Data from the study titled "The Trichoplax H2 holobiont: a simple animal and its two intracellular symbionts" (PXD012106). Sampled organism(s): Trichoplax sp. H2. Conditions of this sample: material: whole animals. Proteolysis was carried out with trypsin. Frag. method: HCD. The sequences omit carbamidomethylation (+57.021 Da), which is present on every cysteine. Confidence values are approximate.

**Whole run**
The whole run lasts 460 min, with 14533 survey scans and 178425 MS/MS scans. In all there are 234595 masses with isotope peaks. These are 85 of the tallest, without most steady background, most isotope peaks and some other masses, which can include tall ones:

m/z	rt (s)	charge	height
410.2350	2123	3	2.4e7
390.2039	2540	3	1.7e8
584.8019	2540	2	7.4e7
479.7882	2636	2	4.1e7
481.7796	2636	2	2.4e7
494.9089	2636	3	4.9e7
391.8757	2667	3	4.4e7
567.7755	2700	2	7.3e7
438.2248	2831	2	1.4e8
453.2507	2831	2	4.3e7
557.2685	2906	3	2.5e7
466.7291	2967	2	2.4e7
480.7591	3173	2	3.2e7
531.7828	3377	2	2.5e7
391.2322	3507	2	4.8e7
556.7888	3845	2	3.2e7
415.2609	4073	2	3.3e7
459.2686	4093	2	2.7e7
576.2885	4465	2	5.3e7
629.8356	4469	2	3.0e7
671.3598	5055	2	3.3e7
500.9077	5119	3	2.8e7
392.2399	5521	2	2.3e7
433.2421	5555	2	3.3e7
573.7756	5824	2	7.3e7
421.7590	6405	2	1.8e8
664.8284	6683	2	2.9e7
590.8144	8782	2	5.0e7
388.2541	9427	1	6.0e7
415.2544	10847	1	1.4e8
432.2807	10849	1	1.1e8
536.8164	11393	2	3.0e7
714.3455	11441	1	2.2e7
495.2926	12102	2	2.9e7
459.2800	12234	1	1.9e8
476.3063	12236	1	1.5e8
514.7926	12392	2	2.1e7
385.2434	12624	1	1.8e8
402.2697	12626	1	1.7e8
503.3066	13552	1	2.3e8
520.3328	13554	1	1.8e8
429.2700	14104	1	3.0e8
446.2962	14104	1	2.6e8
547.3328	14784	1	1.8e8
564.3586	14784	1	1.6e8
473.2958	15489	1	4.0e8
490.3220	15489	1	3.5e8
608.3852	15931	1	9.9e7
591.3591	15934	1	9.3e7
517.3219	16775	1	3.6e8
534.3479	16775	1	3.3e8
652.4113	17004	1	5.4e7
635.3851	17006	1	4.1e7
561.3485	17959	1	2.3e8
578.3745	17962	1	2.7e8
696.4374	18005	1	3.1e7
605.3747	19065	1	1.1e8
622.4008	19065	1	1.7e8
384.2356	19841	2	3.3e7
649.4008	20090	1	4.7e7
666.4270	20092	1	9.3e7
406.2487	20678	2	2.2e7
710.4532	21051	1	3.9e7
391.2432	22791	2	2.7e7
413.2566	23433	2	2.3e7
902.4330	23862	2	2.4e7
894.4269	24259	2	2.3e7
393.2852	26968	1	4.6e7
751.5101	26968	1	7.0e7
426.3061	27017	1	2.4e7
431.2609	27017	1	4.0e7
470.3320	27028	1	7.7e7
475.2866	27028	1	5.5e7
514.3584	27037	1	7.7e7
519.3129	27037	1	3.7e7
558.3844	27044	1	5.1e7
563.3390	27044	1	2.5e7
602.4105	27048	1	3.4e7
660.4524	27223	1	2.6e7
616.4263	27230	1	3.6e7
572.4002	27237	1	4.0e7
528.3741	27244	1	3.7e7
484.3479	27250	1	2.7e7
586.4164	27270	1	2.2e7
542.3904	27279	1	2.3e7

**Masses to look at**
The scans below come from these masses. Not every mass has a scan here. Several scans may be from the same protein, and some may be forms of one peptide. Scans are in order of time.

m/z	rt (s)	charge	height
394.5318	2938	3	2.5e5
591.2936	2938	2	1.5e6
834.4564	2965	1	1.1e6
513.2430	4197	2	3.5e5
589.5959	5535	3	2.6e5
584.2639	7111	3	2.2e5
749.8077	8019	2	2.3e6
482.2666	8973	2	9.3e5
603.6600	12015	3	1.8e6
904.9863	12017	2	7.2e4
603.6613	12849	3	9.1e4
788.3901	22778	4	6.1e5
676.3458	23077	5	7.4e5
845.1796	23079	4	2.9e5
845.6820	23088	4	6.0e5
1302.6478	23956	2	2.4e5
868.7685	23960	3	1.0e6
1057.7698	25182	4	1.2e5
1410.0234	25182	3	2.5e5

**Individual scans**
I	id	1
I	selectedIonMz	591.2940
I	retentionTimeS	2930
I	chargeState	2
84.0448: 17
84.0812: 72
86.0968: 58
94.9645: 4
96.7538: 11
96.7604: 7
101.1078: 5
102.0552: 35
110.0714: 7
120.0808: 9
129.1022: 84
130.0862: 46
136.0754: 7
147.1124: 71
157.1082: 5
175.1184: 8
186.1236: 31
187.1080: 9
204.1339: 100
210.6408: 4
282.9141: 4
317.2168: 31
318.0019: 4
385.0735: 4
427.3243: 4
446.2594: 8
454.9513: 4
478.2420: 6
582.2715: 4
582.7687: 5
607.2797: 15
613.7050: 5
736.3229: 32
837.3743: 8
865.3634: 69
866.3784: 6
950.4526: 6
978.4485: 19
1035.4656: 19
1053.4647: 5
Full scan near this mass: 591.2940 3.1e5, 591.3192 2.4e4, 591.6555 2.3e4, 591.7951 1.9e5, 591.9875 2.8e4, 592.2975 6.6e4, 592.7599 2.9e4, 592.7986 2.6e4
Ranked matches:
* RGYTEEELGK	99%
Fragment assignments: 84.04 -> imm(E-H2O) | 84.08 -> imm(K-NH3) | 86.10 -> imm(L/I) | 101.11 -> imm(K) | 102.06 -> imm(E) | 129.10 -> y_1-H2O | 130.09 -> y_1-NH3 | 136.08 -> imm(Y) | 147.11 -> y_1 | 186.12 -> y_2-H2O | 187.11 -> y_2-NH3 | 204.13 -> y_2 | 317.22 -> y_3 | 446.26 -> y_4 | 478.24 -> b_4 | 607.28 -> b_5 | 736.32 -> b_6 | 837.37 -> a_7 | 865.36 -> b_7 | 950.45 -> y_8-H2O | 978.45 -> b_8 | 1035.47 -> b_9

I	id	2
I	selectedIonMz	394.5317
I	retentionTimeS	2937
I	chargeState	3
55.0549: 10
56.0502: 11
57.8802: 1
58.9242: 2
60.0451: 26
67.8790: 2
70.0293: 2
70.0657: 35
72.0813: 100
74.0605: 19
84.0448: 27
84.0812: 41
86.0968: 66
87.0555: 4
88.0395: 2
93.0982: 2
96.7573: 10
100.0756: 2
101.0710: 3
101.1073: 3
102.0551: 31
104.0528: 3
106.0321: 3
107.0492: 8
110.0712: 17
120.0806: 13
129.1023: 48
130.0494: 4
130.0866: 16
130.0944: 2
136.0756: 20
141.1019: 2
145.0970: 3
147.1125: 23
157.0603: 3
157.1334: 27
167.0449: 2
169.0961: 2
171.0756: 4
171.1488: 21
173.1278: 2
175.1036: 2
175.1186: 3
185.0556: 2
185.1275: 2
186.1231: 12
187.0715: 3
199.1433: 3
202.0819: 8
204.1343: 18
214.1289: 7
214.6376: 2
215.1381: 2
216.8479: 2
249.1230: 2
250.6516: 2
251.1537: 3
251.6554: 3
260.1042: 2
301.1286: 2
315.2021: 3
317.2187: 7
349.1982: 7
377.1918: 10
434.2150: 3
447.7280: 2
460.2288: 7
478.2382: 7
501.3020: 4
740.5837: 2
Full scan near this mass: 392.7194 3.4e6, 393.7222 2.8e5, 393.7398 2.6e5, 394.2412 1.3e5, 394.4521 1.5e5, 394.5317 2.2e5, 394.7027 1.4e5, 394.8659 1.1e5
Same neutral mass as scan 1, in a different charge state and at about the same time. Shared peaks include that scan's b_4, y_1, y_2 and y_3.
Ranked matches:
* RGYTEEELGK	99%
Fragment assignments: 74.06 -> y_1^2 | 84.04 -> imm(E-H2O) | 84.08 -> imm(K-NH3) | 86.10 -> imm(L/I) | 101.11 -> imm(K) | 102.06 -> imm(E) | 129.10 -> y_1-H2O | 130.09 -> y_1-NH3 | 136.08 -> imm(Y) | 147.11 -> y_1 | 186.12 -> y_2-H2O | 204.13 -> y_2 | 214.13 -> b_2 | 317.22 -> y_3 | 349.20 -> a_3 | 377.19 -> b_3 | 460.23 -> b_4-H2O | 478.24 -> b_4

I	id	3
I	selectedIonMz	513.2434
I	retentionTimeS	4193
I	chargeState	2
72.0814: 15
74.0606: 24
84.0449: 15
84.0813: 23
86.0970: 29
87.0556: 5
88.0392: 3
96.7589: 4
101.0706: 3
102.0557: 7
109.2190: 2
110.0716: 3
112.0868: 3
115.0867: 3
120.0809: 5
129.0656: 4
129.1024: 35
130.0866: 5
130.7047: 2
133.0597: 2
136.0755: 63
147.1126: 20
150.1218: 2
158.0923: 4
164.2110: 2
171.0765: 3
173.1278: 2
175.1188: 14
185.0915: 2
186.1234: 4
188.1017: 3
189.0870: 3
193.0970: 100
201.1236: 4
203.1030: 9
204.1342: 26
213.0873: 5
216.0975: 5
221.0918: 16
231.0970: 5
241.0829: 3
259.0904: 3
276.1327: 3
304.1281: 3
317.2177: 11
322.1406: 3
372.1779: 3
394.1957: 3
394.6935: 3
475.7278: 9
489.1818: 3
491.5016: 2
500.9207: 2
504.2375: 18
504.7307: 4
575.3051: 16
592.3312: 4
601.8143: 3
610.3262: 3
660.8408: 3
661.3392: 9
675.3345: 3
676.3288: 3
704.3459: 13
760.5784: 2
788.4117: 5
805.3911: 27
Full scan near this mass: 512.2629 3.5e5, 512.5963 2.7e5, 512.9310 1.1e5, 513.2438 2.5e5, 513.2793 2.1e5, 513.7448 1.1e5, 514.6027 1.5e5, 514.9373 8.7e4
Against scan 2, this peptide measures about 156.10 Da lighter. The peaks in common include that scan's y_1, y_2 and y_3. Moved by the same mass: that scan's b_3 to 221.09 (b_2 here), b_4 to 322.14 (b_3 here).
Ranked matches:
* GYTEEELGK	99%
Fragment assignments: 74.06 -> imm(T) | 84.04 -> imm(E-H2O) | 84.08 -> imm(K-NH3) | 86.10 -> imm(L/I) | 102.06 -> imm(E) | 129.10 -> y_1-H2O | 130.09 -> y_1-NH3 | 136.08 -> imm(Y) | 147.11 -> y_1 | 186.12 -> y_2-H2O | 193.10 -> a_2 | 203.10 -> int(TE-CO) | 204.13 -> y_2 | 213.09 -> int(TE-H2O) | 221.09 -> b_2 | 231.10 -> int(TE) | 241.08 -> int(EE-H2O) | 259.09 -> int(EE) | 304.13 -> b_3-H2O | 317.22 -> y_3 | 322.14 -> b_3 | 372.18 -> int(EEL) | 394.20 -> y_7-H2O^2 | 475.73 -> y_8-H2O^2 | 489.18 -> int(TEEE) | 504.24 -> p-H2O^2 | 504.73 -> p-NH3^2 | 575.31 -> y_5 | 704.35 -> y_6 | 805.39 -> y_7

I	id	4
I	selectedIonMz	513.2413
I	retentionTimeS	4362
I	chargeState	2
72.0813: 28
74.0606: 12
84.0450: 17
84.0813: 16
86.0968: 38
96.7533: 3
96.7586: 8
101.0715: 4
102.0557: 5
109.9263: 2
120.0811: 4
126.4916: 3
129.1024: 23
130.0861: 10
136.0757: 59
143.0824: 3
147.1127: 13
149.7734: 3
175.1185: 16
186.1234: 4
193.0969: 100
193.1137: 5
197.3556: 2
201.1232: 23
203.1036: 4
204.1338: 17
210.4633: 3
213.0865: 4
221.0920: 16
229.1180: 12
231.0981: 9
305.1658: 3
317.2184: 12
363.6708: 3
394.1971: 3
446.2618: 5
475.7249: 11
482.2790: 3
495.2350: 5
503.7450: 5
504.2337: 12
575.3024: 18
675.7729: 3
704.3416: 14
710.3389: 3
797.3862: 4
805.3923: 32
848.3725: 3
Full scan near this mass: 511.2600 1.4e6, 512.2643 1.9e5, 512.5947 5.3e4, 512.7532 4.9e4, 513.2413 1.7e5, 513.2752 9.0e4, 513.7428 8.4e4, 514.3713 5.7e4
The same precursor as scan 3, but 3 min later. Recurring here: that scan's b_2, y_1, y_2, y_3, y_5, y_6 and y_7.
Ranked matches:
* GYTEEELGK	99%
Fragment assignments: 74.06 -> imm(T) | 84.05 -> imm(E-H2O) | 84.08 -> imm(K-NH3) | 86.10 -> imm(L/I) | 102.06 -> imm(E) | 129.10 -> y_1-H2O | 130.09 -> y_1-NH3 | 136.08 -> imm(Y) | 147.11 -> y_1 | 186.12 -> y_2-H2O | 193.10 -> a_2 | 203.10 -> int(TE-CO) | 204.13 -> y_2 | 213.09 -> int(TE-H2O) | 221.09 -> b_2 | 231.10 -> int(TE) | 317.22 -> y_3 | 394.20 -> y_7-H2O^2 | 446.26 -> y_4 | 475.72 -> y_8-H2O^2 | 504.23 -> p-H2O^2 | 575.30 -> y_5 | 704.34 -> y_6 | 805.39 -> y_7

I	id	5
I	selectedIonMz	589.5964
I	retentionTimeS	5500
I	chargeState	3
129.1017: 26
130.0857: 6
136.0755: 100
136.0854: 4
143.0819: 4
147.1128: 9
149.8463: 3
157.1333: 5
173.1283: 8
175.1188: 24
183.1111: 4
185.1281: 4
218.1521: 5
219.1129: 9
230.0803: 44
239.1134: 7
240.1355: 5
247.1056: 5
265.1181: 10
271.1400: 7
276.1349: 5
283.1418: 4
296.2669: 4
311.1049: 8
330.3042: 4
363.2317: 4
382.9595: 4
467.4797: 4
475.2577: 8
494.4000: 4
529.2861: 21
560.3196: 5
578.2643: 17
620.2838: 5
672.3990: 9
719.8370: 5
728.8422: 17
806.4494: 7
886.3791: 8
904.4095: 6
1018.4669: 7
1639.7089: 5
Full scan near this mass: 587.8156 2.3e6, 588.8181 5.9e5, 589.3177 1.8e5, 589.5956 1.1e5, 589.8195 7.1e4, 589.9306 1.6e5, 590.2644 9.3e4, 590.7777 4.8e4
Ranked matches:
* YM(+15.99)TVTHNCNTPWAR	90%
Fragment assignments: 136.08 -> imm(Y) | 175.12 -> y_1 | 239.11 -> int(TH) | 247.11 -> b_2-CH4SO | 311.10 -> b_2 | 529.29 -> y_4 | 578.26 -> y_9^2 | 719.84 -> y_12-H2O^2 | 728.84 -> y_12^2 | 904.41 -> y_7 | 1018.47 -> y_8

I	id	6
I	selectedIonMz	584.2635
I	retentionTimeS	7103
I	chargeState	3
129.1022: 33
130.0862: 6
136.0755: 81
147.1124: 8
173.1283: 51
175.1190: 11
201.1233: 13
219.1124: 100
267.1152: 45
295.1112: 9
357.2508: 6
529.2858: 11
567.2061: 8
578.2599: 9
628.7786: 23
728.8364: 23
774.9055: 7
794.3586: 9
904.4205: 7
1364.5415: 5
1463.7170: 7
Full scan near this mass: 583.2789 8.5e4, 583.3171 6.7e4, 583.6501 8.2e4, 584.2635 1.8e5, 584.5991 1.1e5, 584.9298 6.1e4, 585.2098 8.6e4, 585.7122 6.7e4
Relative to scan 5, the neutral mass is about 16.00 Da lighter. Recurring here: scan 5's y_1, y_4, y_7, y_9^2 and y_12^2. Moved by the same mass: scan 5's b_2 to 295.11.
Ranked matches:
* YMTVTHNCNTPWAR	99%
Fragment assignments: 136.08 -> imm(Y) | 173.13 -> int(TV-CO) | 175.12 -> y_1 | 201.12 -> int(TV) | 267.12 -> a_2 | 295.11 -> b_2 | 529.29 -> y_4 | 578.26 -> y_9^2 | 628.78 -> y_10^2 | 728.84 -> y_12^2 | 794.36 -> y_13^2 | 904.42 -> y_7

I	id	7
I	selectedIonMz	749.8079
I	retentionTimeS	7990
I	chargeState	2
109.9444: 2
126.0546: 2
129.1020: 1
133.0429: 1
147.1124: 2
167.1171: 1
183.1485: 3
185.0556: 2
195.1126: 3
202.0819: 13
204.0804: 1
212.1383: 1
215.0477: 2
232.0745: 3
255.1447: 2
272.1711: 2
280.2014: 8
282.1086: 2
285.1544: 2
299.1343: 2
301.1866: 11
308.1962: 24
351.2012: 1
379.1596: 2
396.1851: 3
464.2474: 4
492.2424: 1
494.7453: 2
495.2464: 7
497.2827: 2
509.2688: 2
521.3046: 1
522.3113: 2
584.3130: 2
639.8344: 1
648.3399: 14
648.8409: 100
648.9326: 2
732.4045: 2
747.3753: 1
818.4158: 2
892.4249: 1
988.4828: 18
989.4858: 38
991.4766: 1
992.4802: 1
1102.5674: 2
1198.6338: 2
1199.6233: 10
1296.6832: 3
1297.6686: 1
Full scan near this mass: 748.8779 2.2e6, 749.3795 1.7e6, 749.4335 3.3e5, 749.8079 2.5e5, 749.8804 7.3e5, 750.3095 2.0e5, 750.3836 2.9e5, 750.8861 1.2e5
Ranked matches:
* ACCDSSPWAYPGK	90%
Fragment assignments: 129.10 -> y_1-H2O | 133.04 -> imm(C(cam)) | 147.11 -> y_1 | 204.08 -> a_2 | 232.07 -> b_2 | 301.19 -> y_3 | 464.25 -> y_4 | 818.42 -> y_7 | 992.48 -> y_9
Likely also present: SNPPIPGSYSPQPR (2+, m/z 748.88): 202.08 -> b_2 | 272.17 -> y_2 | 299.13 -> b_3 | 396.19 -> b_4 | 497.28 -> y_4 | 509.27 -> b_5 | 584.31 -> y_5 | 747.38 -> y_6 | 988.48 -> y_9

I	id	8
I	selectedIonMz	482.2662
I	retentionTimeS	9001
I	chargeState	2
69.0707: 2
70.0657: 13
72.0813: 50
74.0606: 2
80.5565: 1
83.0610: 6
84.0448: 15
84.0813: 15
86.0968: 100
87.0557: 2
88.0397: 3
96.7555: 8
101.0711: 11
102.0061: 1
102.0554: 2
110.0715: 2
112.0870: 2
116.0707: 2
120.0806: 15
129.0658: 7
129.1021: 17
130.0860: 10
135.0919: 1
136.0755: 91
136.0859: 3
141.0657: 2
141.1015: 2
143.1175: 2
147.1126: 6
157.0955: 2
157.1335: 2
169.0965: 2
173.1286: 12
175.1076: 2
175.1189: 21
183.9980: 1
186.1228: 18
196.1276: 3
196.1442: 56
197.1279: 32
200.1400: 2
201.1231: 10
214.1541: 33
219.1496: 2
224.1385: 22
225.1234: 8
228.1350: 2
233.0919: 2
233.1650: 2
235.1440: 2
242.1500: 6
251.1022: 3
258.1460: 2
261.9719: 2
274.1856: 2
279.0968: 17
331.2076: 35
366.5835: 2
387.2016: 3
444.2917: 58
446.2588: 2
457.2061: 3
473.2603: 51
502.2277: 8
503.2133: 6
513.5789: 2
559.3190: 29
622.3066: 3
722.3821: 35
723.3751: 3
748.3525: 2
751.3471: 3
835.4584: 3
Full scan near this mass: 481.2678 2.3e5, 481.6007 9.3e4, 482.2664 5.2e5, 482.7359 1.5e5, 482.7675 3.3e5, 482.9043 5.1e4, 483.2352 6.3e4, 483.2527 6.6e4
Ranked matches:
* QLYDLGVR	99%
Fragment assignments: 72.08 -> imm(V) | 84.04 -> imm(Q-NH3) | 86.10 -> imm(L/I) | 88.04 -> imm(D) | 101.07 -> a_1 | 112.09 -> imm(R-NH3) | 129.10 -> int(GV-CO) | 136.08 -> imm(Y) | 157.10 -> int(GV) | 175.12 -> y_1 | 214.15 -> a_2 | 224.14 -> b_2-H2O | 225.12 -> b_2-NH3 | 242.15 -> b_2 | 251.10 -> int(YD-CO) | 274.19 -> y_2 | 279.10 -> int(YD) | 331.21 -> y_3 | 387.20 -> b_3-H2O | 444.29 -> y_4 | 473.26 -> p-H2O^2 | 502.23 -> b_4-H2O | 503.21 -> b_4-NH3 | 559.32 -> y_5 | 722.38 -> y_6 | 835.46 -> y_7

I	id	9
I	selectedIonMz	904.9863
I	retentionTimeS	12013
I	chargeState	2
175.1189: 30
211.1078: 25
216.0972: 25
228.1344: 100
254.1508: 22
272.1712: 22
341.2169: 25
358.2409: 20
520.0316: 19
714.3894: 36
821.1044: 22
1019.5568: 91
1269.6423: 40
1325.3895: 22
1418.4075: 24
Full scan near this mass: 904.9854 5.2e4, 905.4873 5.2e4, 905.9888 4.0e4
Ranked matches:
* LNIQASYPAIHTDIPR	90%
Fragment assignments: 175.12 -> y_1 | 211.11 -> b_2-NH3 | 228.13 -> b_2 | 272.17 -> y_2 | 341.22 -> b_3 | 1019.56 -> y_9 | 1269.64 -> y_11

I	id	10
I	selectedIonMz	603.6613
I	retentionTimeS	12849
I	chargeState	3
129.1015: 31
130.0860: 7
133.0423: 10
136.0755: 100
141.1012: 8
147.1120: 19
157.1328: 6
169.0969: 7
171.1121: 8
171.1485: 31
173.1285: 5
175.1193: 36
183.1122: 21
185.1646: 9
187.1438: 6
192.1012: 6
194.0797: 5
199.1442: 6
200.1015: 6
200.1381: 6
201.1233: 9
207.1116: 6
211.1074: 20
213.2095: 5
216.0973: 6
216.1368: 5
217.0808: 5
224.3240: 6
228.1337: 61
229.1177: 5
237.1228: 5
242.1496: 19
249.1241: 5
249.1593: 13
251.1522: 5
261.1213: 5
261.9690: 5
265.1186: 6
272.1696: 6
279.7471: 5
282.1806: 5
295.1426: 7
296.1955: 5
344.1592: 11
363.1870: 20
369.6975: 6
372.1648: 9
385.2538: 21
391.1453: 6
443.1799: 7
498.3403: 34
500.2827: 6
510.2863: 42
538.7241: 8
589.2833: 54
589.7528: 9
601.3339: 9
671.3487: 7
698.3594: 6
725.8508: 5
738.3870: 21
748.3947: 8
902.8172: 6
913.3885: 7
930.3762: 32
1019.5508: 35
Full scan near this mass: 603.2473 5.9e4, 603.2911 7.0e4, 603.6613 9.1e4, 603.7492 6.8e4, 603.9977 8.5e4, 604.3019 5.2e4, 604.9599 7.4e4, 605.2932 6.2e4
Same neutral mass as scan 9, in a different charge state, but 14 min later. Shared peaks include that scan's b_2, y_1, y_2 and y_9.
Ranked matches:
* LNIQASYPAIHTDIPR	99%
Fragment assignments: 136.08 -> imm(Y) | 141.10 -> int(PA-CO) | 169.10 -> int(PA) | 175.12 -> y_1 | 200.10 -> int(QA) | 200.14 -> a_2 | 201.12 -> int(DI-CO) | 211.11 -> b_2-NH3 | 217.08 -> int(TD) | 228.13 -> b_2 | 229.12 -> int(DI) | 242.15 -> int(IQ) | 251.15 -> int(IH) | 261.12 -> int(YP) | 272.17 -> y_2 | 282.18 -> int(PAI) | 369.70 -> y_6^2 | 385.25 -> y_3 | 500.28 -> y_4 | 510.29 -> y_9^2 | 601.33 -> y_5 | 738.39 -> y_6 | 1019.55 -> y_9

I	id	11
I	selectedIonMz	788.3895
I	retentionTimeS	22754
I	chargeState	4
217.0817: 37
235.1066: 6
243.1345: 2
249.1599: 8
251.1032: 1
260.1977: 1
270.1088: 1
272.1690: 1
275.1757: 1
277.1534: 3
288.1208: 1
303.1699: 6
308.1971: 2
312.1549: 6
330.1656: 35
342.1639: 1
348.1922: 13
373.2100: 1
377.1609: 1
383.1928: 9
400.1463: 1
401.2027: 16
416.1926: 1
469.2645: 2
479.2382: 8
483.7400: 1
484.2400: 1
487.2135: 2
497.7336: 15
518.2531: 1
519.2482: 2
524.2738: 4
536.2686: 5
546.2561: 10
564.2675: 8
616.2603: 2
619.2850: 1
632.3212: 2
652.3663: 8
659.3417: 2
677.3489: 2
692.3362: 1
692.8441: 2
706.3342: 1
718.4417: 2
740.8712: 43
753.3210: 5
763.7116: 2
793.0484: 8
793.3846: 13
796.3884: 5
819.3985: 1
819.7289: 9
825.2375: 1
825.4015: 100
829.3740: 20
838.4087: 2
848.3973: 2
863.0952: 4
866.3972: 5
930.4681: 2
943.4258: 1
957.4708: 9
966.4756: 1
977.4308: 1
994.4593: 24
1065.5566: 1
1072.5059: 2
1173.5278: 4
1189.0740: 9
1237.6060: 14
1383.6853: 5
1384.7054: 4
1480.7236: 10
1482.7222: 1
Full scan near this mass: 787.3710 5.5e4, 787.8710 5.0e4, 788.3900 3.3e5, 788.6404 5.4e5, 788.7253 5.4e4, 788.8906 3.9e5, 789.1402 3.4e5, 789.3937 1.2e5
Ranked matches:
* SELAYLPPYEEHLQPPLTDKPCRPNW	99%
Fragment assignments: 217.08 -> b_2 | 235.11 -> int(AY) | 243.13 -> int(EL) | 249.16 -> int(YL-CO) | 277.15 -> int(YL) | 308.20 -> int(LPP) | 312.15 -> b_3-H2O | 330.17 -> b_3 | 348.19 -> int(LAY) | 373.21 -> a_4 | 383.19 -> b_4-H2O | 401.20 -> b_4 | 416.19 -> y_3 | 479.24 -> y_7^2 | 524.27 -> int(PPLTD) | 536.27 -> a_5 | 546.26 -> b_5-H2O | 564.27 -> b_5 | 616.26 -> int(PPYEE) | 652.37 -> int(PPLTDK) | 659.34 -> b_6-H2O | 677.35 -> b_6 | 692.34 -> y_11^2 | 740.87 -> y_12^2 | 753.32 -> int(PPYEEH) | 793.05 -> y_19^3 | 793.38 -> y_19^3 iso1 | 796.39 -> y_13-NH3^2 | 825.40 -> y_20^3 | 829.37 -> y_6 | 863.10 -> y_21^3 | 957.47 -> y_7 | 1072.51 -> y_8 | 1189.07 -> y_19^2 | 1237.61 -> y_20^2 | 1383.69 -> y_11 | 1480.72 -> y_12

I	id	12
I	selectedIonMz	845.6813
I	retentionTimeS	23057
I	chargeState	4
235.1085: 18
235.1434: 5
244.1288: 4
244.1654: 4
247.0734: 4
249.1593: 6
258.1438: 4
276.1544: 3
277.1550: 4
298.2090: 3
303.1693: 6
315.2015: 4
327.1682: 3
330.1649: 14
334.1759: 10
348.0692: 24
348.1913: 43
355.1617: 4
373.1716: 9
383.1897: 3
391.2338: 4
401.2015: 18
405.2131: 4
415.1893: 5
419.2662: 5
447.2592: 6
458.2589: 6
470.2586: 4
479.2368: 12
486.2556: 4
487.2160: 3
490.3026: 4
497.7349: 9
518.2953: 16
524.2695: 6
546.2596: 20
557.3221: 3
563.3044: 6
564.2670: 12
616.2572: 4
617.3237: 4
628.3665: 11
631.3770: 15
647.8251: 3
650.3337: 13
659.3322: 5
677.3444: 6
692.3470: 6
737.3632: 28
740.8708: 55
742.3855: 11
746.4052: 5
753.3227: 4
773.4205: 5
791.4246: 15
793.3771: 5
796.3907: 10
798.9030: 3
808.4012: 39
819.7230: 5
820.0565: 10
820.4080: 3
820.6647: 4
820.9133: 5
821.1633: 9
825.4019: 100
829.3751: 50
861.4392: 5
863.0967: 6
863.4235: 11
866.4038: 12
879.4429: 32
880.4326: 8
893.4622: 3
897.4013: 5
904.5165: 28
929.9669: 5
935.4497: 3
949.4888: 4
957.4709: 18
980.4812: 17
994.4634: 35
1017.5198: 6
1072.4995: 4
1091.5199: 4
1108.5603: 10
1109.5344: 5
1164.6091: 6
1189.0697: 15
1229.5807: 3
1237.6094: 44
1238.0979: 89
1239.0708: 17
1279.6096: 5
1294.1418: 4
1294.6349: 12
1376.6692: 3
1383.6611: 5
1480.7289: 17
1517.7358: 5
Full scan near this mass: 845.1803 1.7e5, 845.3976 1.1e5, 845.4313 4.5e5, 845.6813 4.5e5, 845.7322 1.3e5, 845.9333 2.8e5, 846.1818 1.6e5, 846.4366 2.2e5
Ranked matches:
* VKSELAYLPPYEEHLQPPLTDKPCRPNW isolated at M+2	90%
Fragment assignments: 315.20 -> b_3 | 330.16 -> int(SEL) | 348.19 -> int(LAY) | 401.20 -> int(SELA) | 415.19 -> y_6^2 | 458.26 -> int(KSEL) | 479.24 -> y_7^2 | 487.22 -> int(PPYE) | 524.27 -> int(PPLTD) | 557.32 -> b_5 | 616.26 -> int(PPYEE) | 628.37 -> b_6 | 692.35 -> y_11^2 | 740.87 -> y_12^2 | 753.32 -> int(PPYEEH) | 773.42 -> b_7-H2O | 791.42 -> b_7 | 796.39 -> y_13-NH3^2 | 820.41 -> b_14-NH3^2 | 820.91 -> b_14-NH3^2 iso1 | 825.40 -> y_20^3 | 829.38 -> y_6 | 861.44 -> y_14^2 | 863.10 -> y_21^3 | 863.42 -> y_21^3 iso1 | 904.52 -> b_8 | 929.97 -> y_15^2 | 949.49 -> b_16^2 | 957.47 -> y_7 | 1072.50 -> y_8 | 1189.07 -> y_19^2 | 1237.61 -> y_20^2 | 1294.14 -> y_21^2 | 1294.63 -> y_21^2 iso1 | 1383.66 -> y_11 | 1480.73 -> y_12

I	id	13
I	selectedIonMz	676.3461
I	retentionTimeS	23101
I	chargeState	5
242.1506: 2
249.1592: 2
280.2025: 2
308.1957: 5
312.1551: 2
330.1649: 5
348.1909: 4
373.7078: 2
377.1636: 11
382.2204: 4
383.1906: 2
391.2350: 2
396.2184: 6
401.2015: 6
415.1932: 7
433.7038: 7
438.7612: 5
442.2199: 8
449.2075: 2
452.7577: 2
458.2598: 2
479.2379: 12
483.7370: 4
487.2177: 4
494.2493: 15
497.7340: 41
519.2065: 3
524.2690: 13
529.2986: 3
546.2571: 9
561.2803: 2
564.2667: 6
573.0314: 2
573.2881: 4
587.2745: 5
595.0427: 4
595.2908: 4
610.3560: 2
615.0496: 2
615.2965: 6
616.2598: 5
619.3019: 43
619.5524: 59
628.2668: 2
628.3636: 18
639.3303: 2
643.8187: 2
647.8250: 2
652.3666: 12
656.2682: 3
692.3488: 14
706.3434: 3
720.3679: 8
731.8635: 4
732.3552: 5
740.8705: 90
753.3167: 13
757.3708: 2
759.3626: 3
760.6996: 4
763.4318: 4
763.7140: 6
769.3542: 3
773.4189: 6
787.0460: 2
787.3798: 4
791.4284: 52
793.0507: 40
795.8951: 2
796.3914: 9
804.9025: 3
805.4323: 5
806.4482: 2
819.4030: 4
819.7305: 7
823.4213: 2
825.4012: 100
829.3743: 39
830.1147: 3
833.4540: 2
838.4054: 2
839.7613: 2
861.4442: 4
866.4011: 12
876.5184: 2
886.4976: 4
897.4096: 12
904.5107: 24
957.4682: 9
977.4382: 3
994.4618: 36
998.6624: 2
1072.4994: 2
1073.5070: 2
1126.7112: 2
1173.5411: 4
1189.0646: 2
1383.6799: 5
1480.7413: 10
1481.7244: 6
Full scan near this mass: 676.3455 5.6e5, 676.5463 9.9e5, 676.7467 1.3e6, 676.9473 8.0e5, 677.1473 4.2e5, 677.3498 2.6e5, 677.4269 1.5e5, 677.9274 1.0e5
Compared with scan 11, the neutral mass is about 227.17 Da heavier. The peaks in common include that scan's y_8, y_11, y_11^2, y_12, y_12^2, y_19^2, y_19^3 and y_20^3. Moved by the same mass: scan 11's b_4 to 628.36 (b_6 here), b_5 to 791.43 (b_7 here), b_6 to 904.51 (b_8 here).
Ranked matches:
* VKSELAYLPPYEEHLQPPLTDKPCRPNW	99%
Fragment assignments: 242.15 -> int(LQ) | 308.20 -> int(LPP) | 312.16 -> int(SEL-H2O) | 330.16 -> int(SEL) | 348.19 -> int(LAY) | 396.22 -> b_7^2 | 401.20 -> int(SELA) | 415.19 -> y_6^2 | 452.76 -> b_8^2 | 458.26 -> int(KSEL) | 479.24 -> y_7^2 | 487.22 -> int(PPYE) | 494.25 -> y_12^3 | 519.21 -> int(PYEE) | 524.27 -> int(PPLTD) | 587.27 -> y_9^2 | 610.36 -> b_6-H2O | 616.26 -> int(PPYEE) | 628.36 -> b_6 | 643.82 -> y_10^2 | 652.37 -> int(PPLTDK) | 656.27 -> int(PYEEH) | 692.35 -> y_11^2 | 706.34 -> y_17^3 | 731.86 -> y_12-H2O^2 | 732.36 -> y_12-NH3^2 | 740.87 -> y_12^2 | 753.32 -> int(PPYEEH) | 760.70 -> y_18^3 | 763.43 -> a_7 | 769.35 -> int(PYEEHL) | 773.42 -> b_7-H2O | 791.43 -> b_7 | 793.05 -> y_19^3 | 795.90 -> y_13-H2O^2 | 796.39 -> y_13-NH3^2 | 804.90 -> y_13^2 | 825.40 -> y_20^3 | 829.37 -> y_6 | 861.44 -> y_14^2 | 876.52 -> a_8 | 886.50 -> b_8-H2O | 904.51 -> b_8 | 957.47 -> y_7 | 1072.50 -> y_8 | 1073.51 -> y_8 iso1 | 1173.54 -> y_9 | 1189.06 -> y_19^2 | 1383.68 -> y_11 | 1480.74 -> y_12

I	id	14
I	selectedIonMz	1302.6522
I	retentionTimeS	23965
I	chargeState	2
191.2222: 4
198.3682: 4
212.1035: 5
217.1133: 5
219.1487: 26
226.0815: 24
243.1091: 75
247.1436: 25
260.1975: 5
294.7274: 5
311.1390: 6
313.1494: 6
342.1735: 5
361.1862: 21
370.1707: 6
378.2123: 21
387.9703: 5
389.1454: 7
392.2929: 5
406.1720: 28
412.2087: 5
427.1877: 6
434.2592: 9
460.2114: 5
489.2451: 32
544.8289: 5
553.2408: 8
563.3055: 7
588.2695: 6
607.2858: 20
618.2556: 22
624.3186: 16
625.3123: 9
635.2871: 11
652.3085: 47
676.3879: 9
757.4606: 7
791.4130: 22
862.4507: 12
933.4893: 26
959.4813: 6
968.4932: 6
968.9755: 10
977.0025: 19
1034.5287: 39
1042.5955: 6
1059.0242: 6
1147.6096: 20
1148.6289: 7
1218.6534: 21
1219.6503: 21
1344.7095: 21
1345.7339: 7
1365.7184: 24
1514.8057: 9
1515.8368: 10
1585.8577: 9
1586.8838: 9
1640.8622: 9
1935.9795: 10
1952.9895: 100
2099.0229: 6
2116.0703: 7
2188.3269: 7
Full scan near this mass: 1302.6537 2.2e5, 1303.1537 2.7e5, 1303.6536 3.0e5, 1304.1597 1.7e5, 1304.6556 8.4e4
Ranked matches:
* FVNQYPNTFQFALTAADIESSLK	99%
Fragment assignments: 212.10 -> int(PN) | 219.15 -> a_2 | 243.11 -> int(NQ) | 247.14 -> b_2 | 260.20 -> y_2 | 313.15 -> int(PNT) | 361.19 -> b_3 | 406.17 -> int(NQY) | 434.26 -> y_4 | 489.25 -> b_4 | 563.31 -> y_5 | 635.29 -> b_5-NH3 | 652.31 -> b_5 | 676.39 -> y_6 | 791.41 -> y_7 | 862.45 -> y_8 | 933.49 -> y_9 | 968.49 -> y_18-NH3^2 | 977.00 -> y_18^2 | 1034.53 -> y_10 | 1147.61 -> y_11 | 1218.65 -> y_12 | 1219.65 -> y_12 iso1 | 1365.72 -> y_13 | 1640.86 -> y_15 | 1935.98 -> y_18-NH3 | 1952.99 -> y_18 | 2099.02 -> y_19-NH3 | 2116.07 -> y_19

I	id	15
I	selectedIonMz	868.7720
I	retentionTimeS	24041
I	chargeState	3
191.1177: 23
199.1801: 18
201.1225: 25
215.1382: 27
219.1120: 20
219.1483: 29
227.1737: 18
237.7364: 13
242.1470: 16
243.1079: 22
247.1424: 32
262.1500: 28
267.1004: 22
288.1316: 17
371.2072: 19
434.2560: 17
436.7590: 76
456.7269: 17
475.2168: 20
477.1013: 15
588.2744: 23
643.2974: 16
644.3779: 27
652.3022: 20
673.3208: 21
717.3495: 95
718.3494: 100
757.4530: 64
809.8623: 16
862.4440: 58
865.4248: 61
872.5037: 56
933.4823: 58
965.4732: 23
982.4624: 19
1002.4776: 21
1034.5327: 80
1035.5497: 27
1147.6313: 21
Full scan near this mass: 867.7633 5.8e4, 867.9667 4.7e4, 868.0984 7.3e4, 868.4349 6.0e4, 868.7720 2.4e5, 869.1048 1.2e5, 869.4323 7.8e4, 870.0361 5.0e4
Same neutral mass as scan 14, at another charge. Recurring here: that scan's b_2, b_5, y_4, y_8, y_9, y_10 and y_11.
Ranked matches:
* FVNQYPNTFQFALTAADIESSLK	90%
Fragment assignments: 219.15 -> a_2 | 247.14 -> b_2 | 434.26 -> y_4 | 588.27 -> int(PNTFQ) | 652.30 -> b_5 | 862.44 -> y_8 | 933.48 -> y_9 | 1034.53 -> y_10 | 1147.63 -> y_11

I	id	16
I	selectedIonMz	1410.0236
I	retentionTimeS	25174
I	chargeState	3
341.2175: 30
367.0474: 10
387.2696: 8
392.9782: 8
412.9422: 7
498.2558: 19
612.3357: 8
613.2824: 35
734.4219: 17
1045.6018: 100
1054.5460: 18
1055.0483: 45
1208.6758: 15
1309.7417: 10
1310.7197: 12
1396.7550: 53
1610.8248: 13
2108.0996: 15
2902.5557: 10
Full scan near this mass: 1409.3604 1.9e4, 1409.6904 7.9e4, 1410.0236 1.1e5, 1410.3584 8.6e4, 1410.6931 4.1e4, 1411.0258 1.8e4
Ranked matches:
* NLIGVDYIGM(+15.99)GADYDGVSYVPTGLEDVSTYPTLFAELVR isolated at M+2	60%
Fragment assignments: 341.22 -> b_3 | 387.27 -> y_3 | 498.26 -> int(PTGLE) | 612.34 -> b_6 | 613.28 -> int(PTGLED) | 734.42 -> y_6 | 1045.60 -> y_9 | 1054.55 -> y_19^2 | 1055.05 -> y_19^2 iso1 | 1208.68 -> y_10 | 1396.76 -> y_12 | 1610.82 -> y_14 | 2108.10 -> y_19

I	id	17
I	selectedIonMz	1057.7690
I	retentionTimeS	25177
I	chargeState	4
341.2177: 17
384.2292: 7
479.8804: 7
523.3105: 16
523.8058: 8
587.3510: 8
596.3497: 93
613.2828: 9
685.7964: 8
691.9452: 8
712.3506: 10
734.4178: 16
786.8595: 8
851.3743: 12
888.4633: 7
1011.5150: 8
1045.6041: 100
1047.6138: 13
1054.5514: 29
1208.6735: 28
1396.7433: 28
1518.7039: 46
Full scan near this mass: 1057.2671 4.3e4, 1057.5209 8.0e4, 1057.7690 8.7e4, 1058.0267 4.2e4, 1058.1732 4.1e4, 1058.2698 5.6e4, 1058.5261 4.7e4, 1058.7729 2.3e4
Ranked matches:
* NLIGVDYIGM(+15.99)GADYDGVSYVPTGLEDVSTYPTLFAELVR isolated at M+2	60%
Fragment assignments: 341.22 -> b_3 | 523.31 -> y_9^2 | 587.35 -> y_5 | 613.28 -> int(PTGLED) | 734.42 -> y_6 | 1045.60 -> y_9 | 1054.55 -> y_19^2 | 1208.67 -> y_10 | 1396.74 -> y_12

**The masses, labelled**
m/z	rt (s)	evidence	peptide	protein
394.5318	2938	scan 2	RGYTEEELGK	Dipeptidase (B3RVF6)
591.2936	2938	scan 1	RGYTEEELGK	Dipeptidase (B3RVF6)
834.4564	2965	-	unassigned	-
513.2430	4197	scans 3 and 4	GYTEEELGK	Dipeptidase (B3RVF6)
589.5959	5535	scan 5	YM(+15.99)TVTHNCNTPWAR	Dipeptidase (B3RVF6)
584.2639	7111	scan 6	YMTVTHNCNTPWAR	Dipeptidase (B3RVF6)
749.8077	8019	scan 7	ACCDSSPWAYPGK	Dipeptidase (B3RVF6)
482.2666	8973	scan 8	QLYDLGVR	Dipeptidase (B3RVF6)
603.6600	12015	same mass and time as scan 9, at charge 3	LNIQASYPAIHTDIPR	Dipeptidase (B3RVF6)
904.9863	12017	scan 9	LNIQASYPAIHTDIPR	Dipeptidase (B3RVF6)
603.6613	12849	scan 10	LNIQASYPAIHTDIPR	Dipeptidase (B3RVF6)
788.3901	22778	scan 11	SELAYLPPYEEHLQPPLTDKPCRPNW	Dipeptidase (B3RVF6)
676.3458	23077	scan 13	VKSELAYLPPYEEHLQPPLTDKPCRPNW	Dipeptidase (B3RVF6)
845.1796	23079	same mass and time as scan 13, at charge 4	VKSELAYLPPYEEHLQPPLTDKPCRPNW	Dipeptidase (B3RVF6)
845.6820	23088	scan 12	VKSELAYLPPYEEHLQPPLTDKPCRPNW isolated at M+2	Dipeptidase (B3RVF6)
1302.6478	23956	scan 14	FVNQYPNTFQFALTAADIESSLK	Dipeptidase (B3RVF6)
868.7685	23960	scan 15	FVNQYPNTFQFALTAADIESSLK	Dipeptidase (B3RVF6)
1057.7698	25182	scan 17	NLIGVDYIGM(+15.99)GADYDGVSYVPTGLEDVSTYPTLFAELVR isolated at M+2 (uncertain)	Dipeptidase (B3RVF6), if the peptide is right
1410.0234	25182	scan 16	NLIGVDYIGM(+15.99)GADYDGVSYVPTGLEDVSTYPTLFAELVR isolated at M+2 (uncertain)	Dipeptidase (B3RVF6), if the peptide is right

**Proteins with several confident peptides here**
- Scans 1, 2, 3, 4, 5, 6, 7, 8, 9, 10, 11, 12, 13, 14 and 15: 9 peptides of Dipeptidase (TRIADDRAFT_63860, B3RVF6, Trichoplax adhaerens). These scans cover residues 60-75, 113-135, 160-194, 335-344 and 360-387 of its 387 residues. Scans 16 and 17 may belong here too.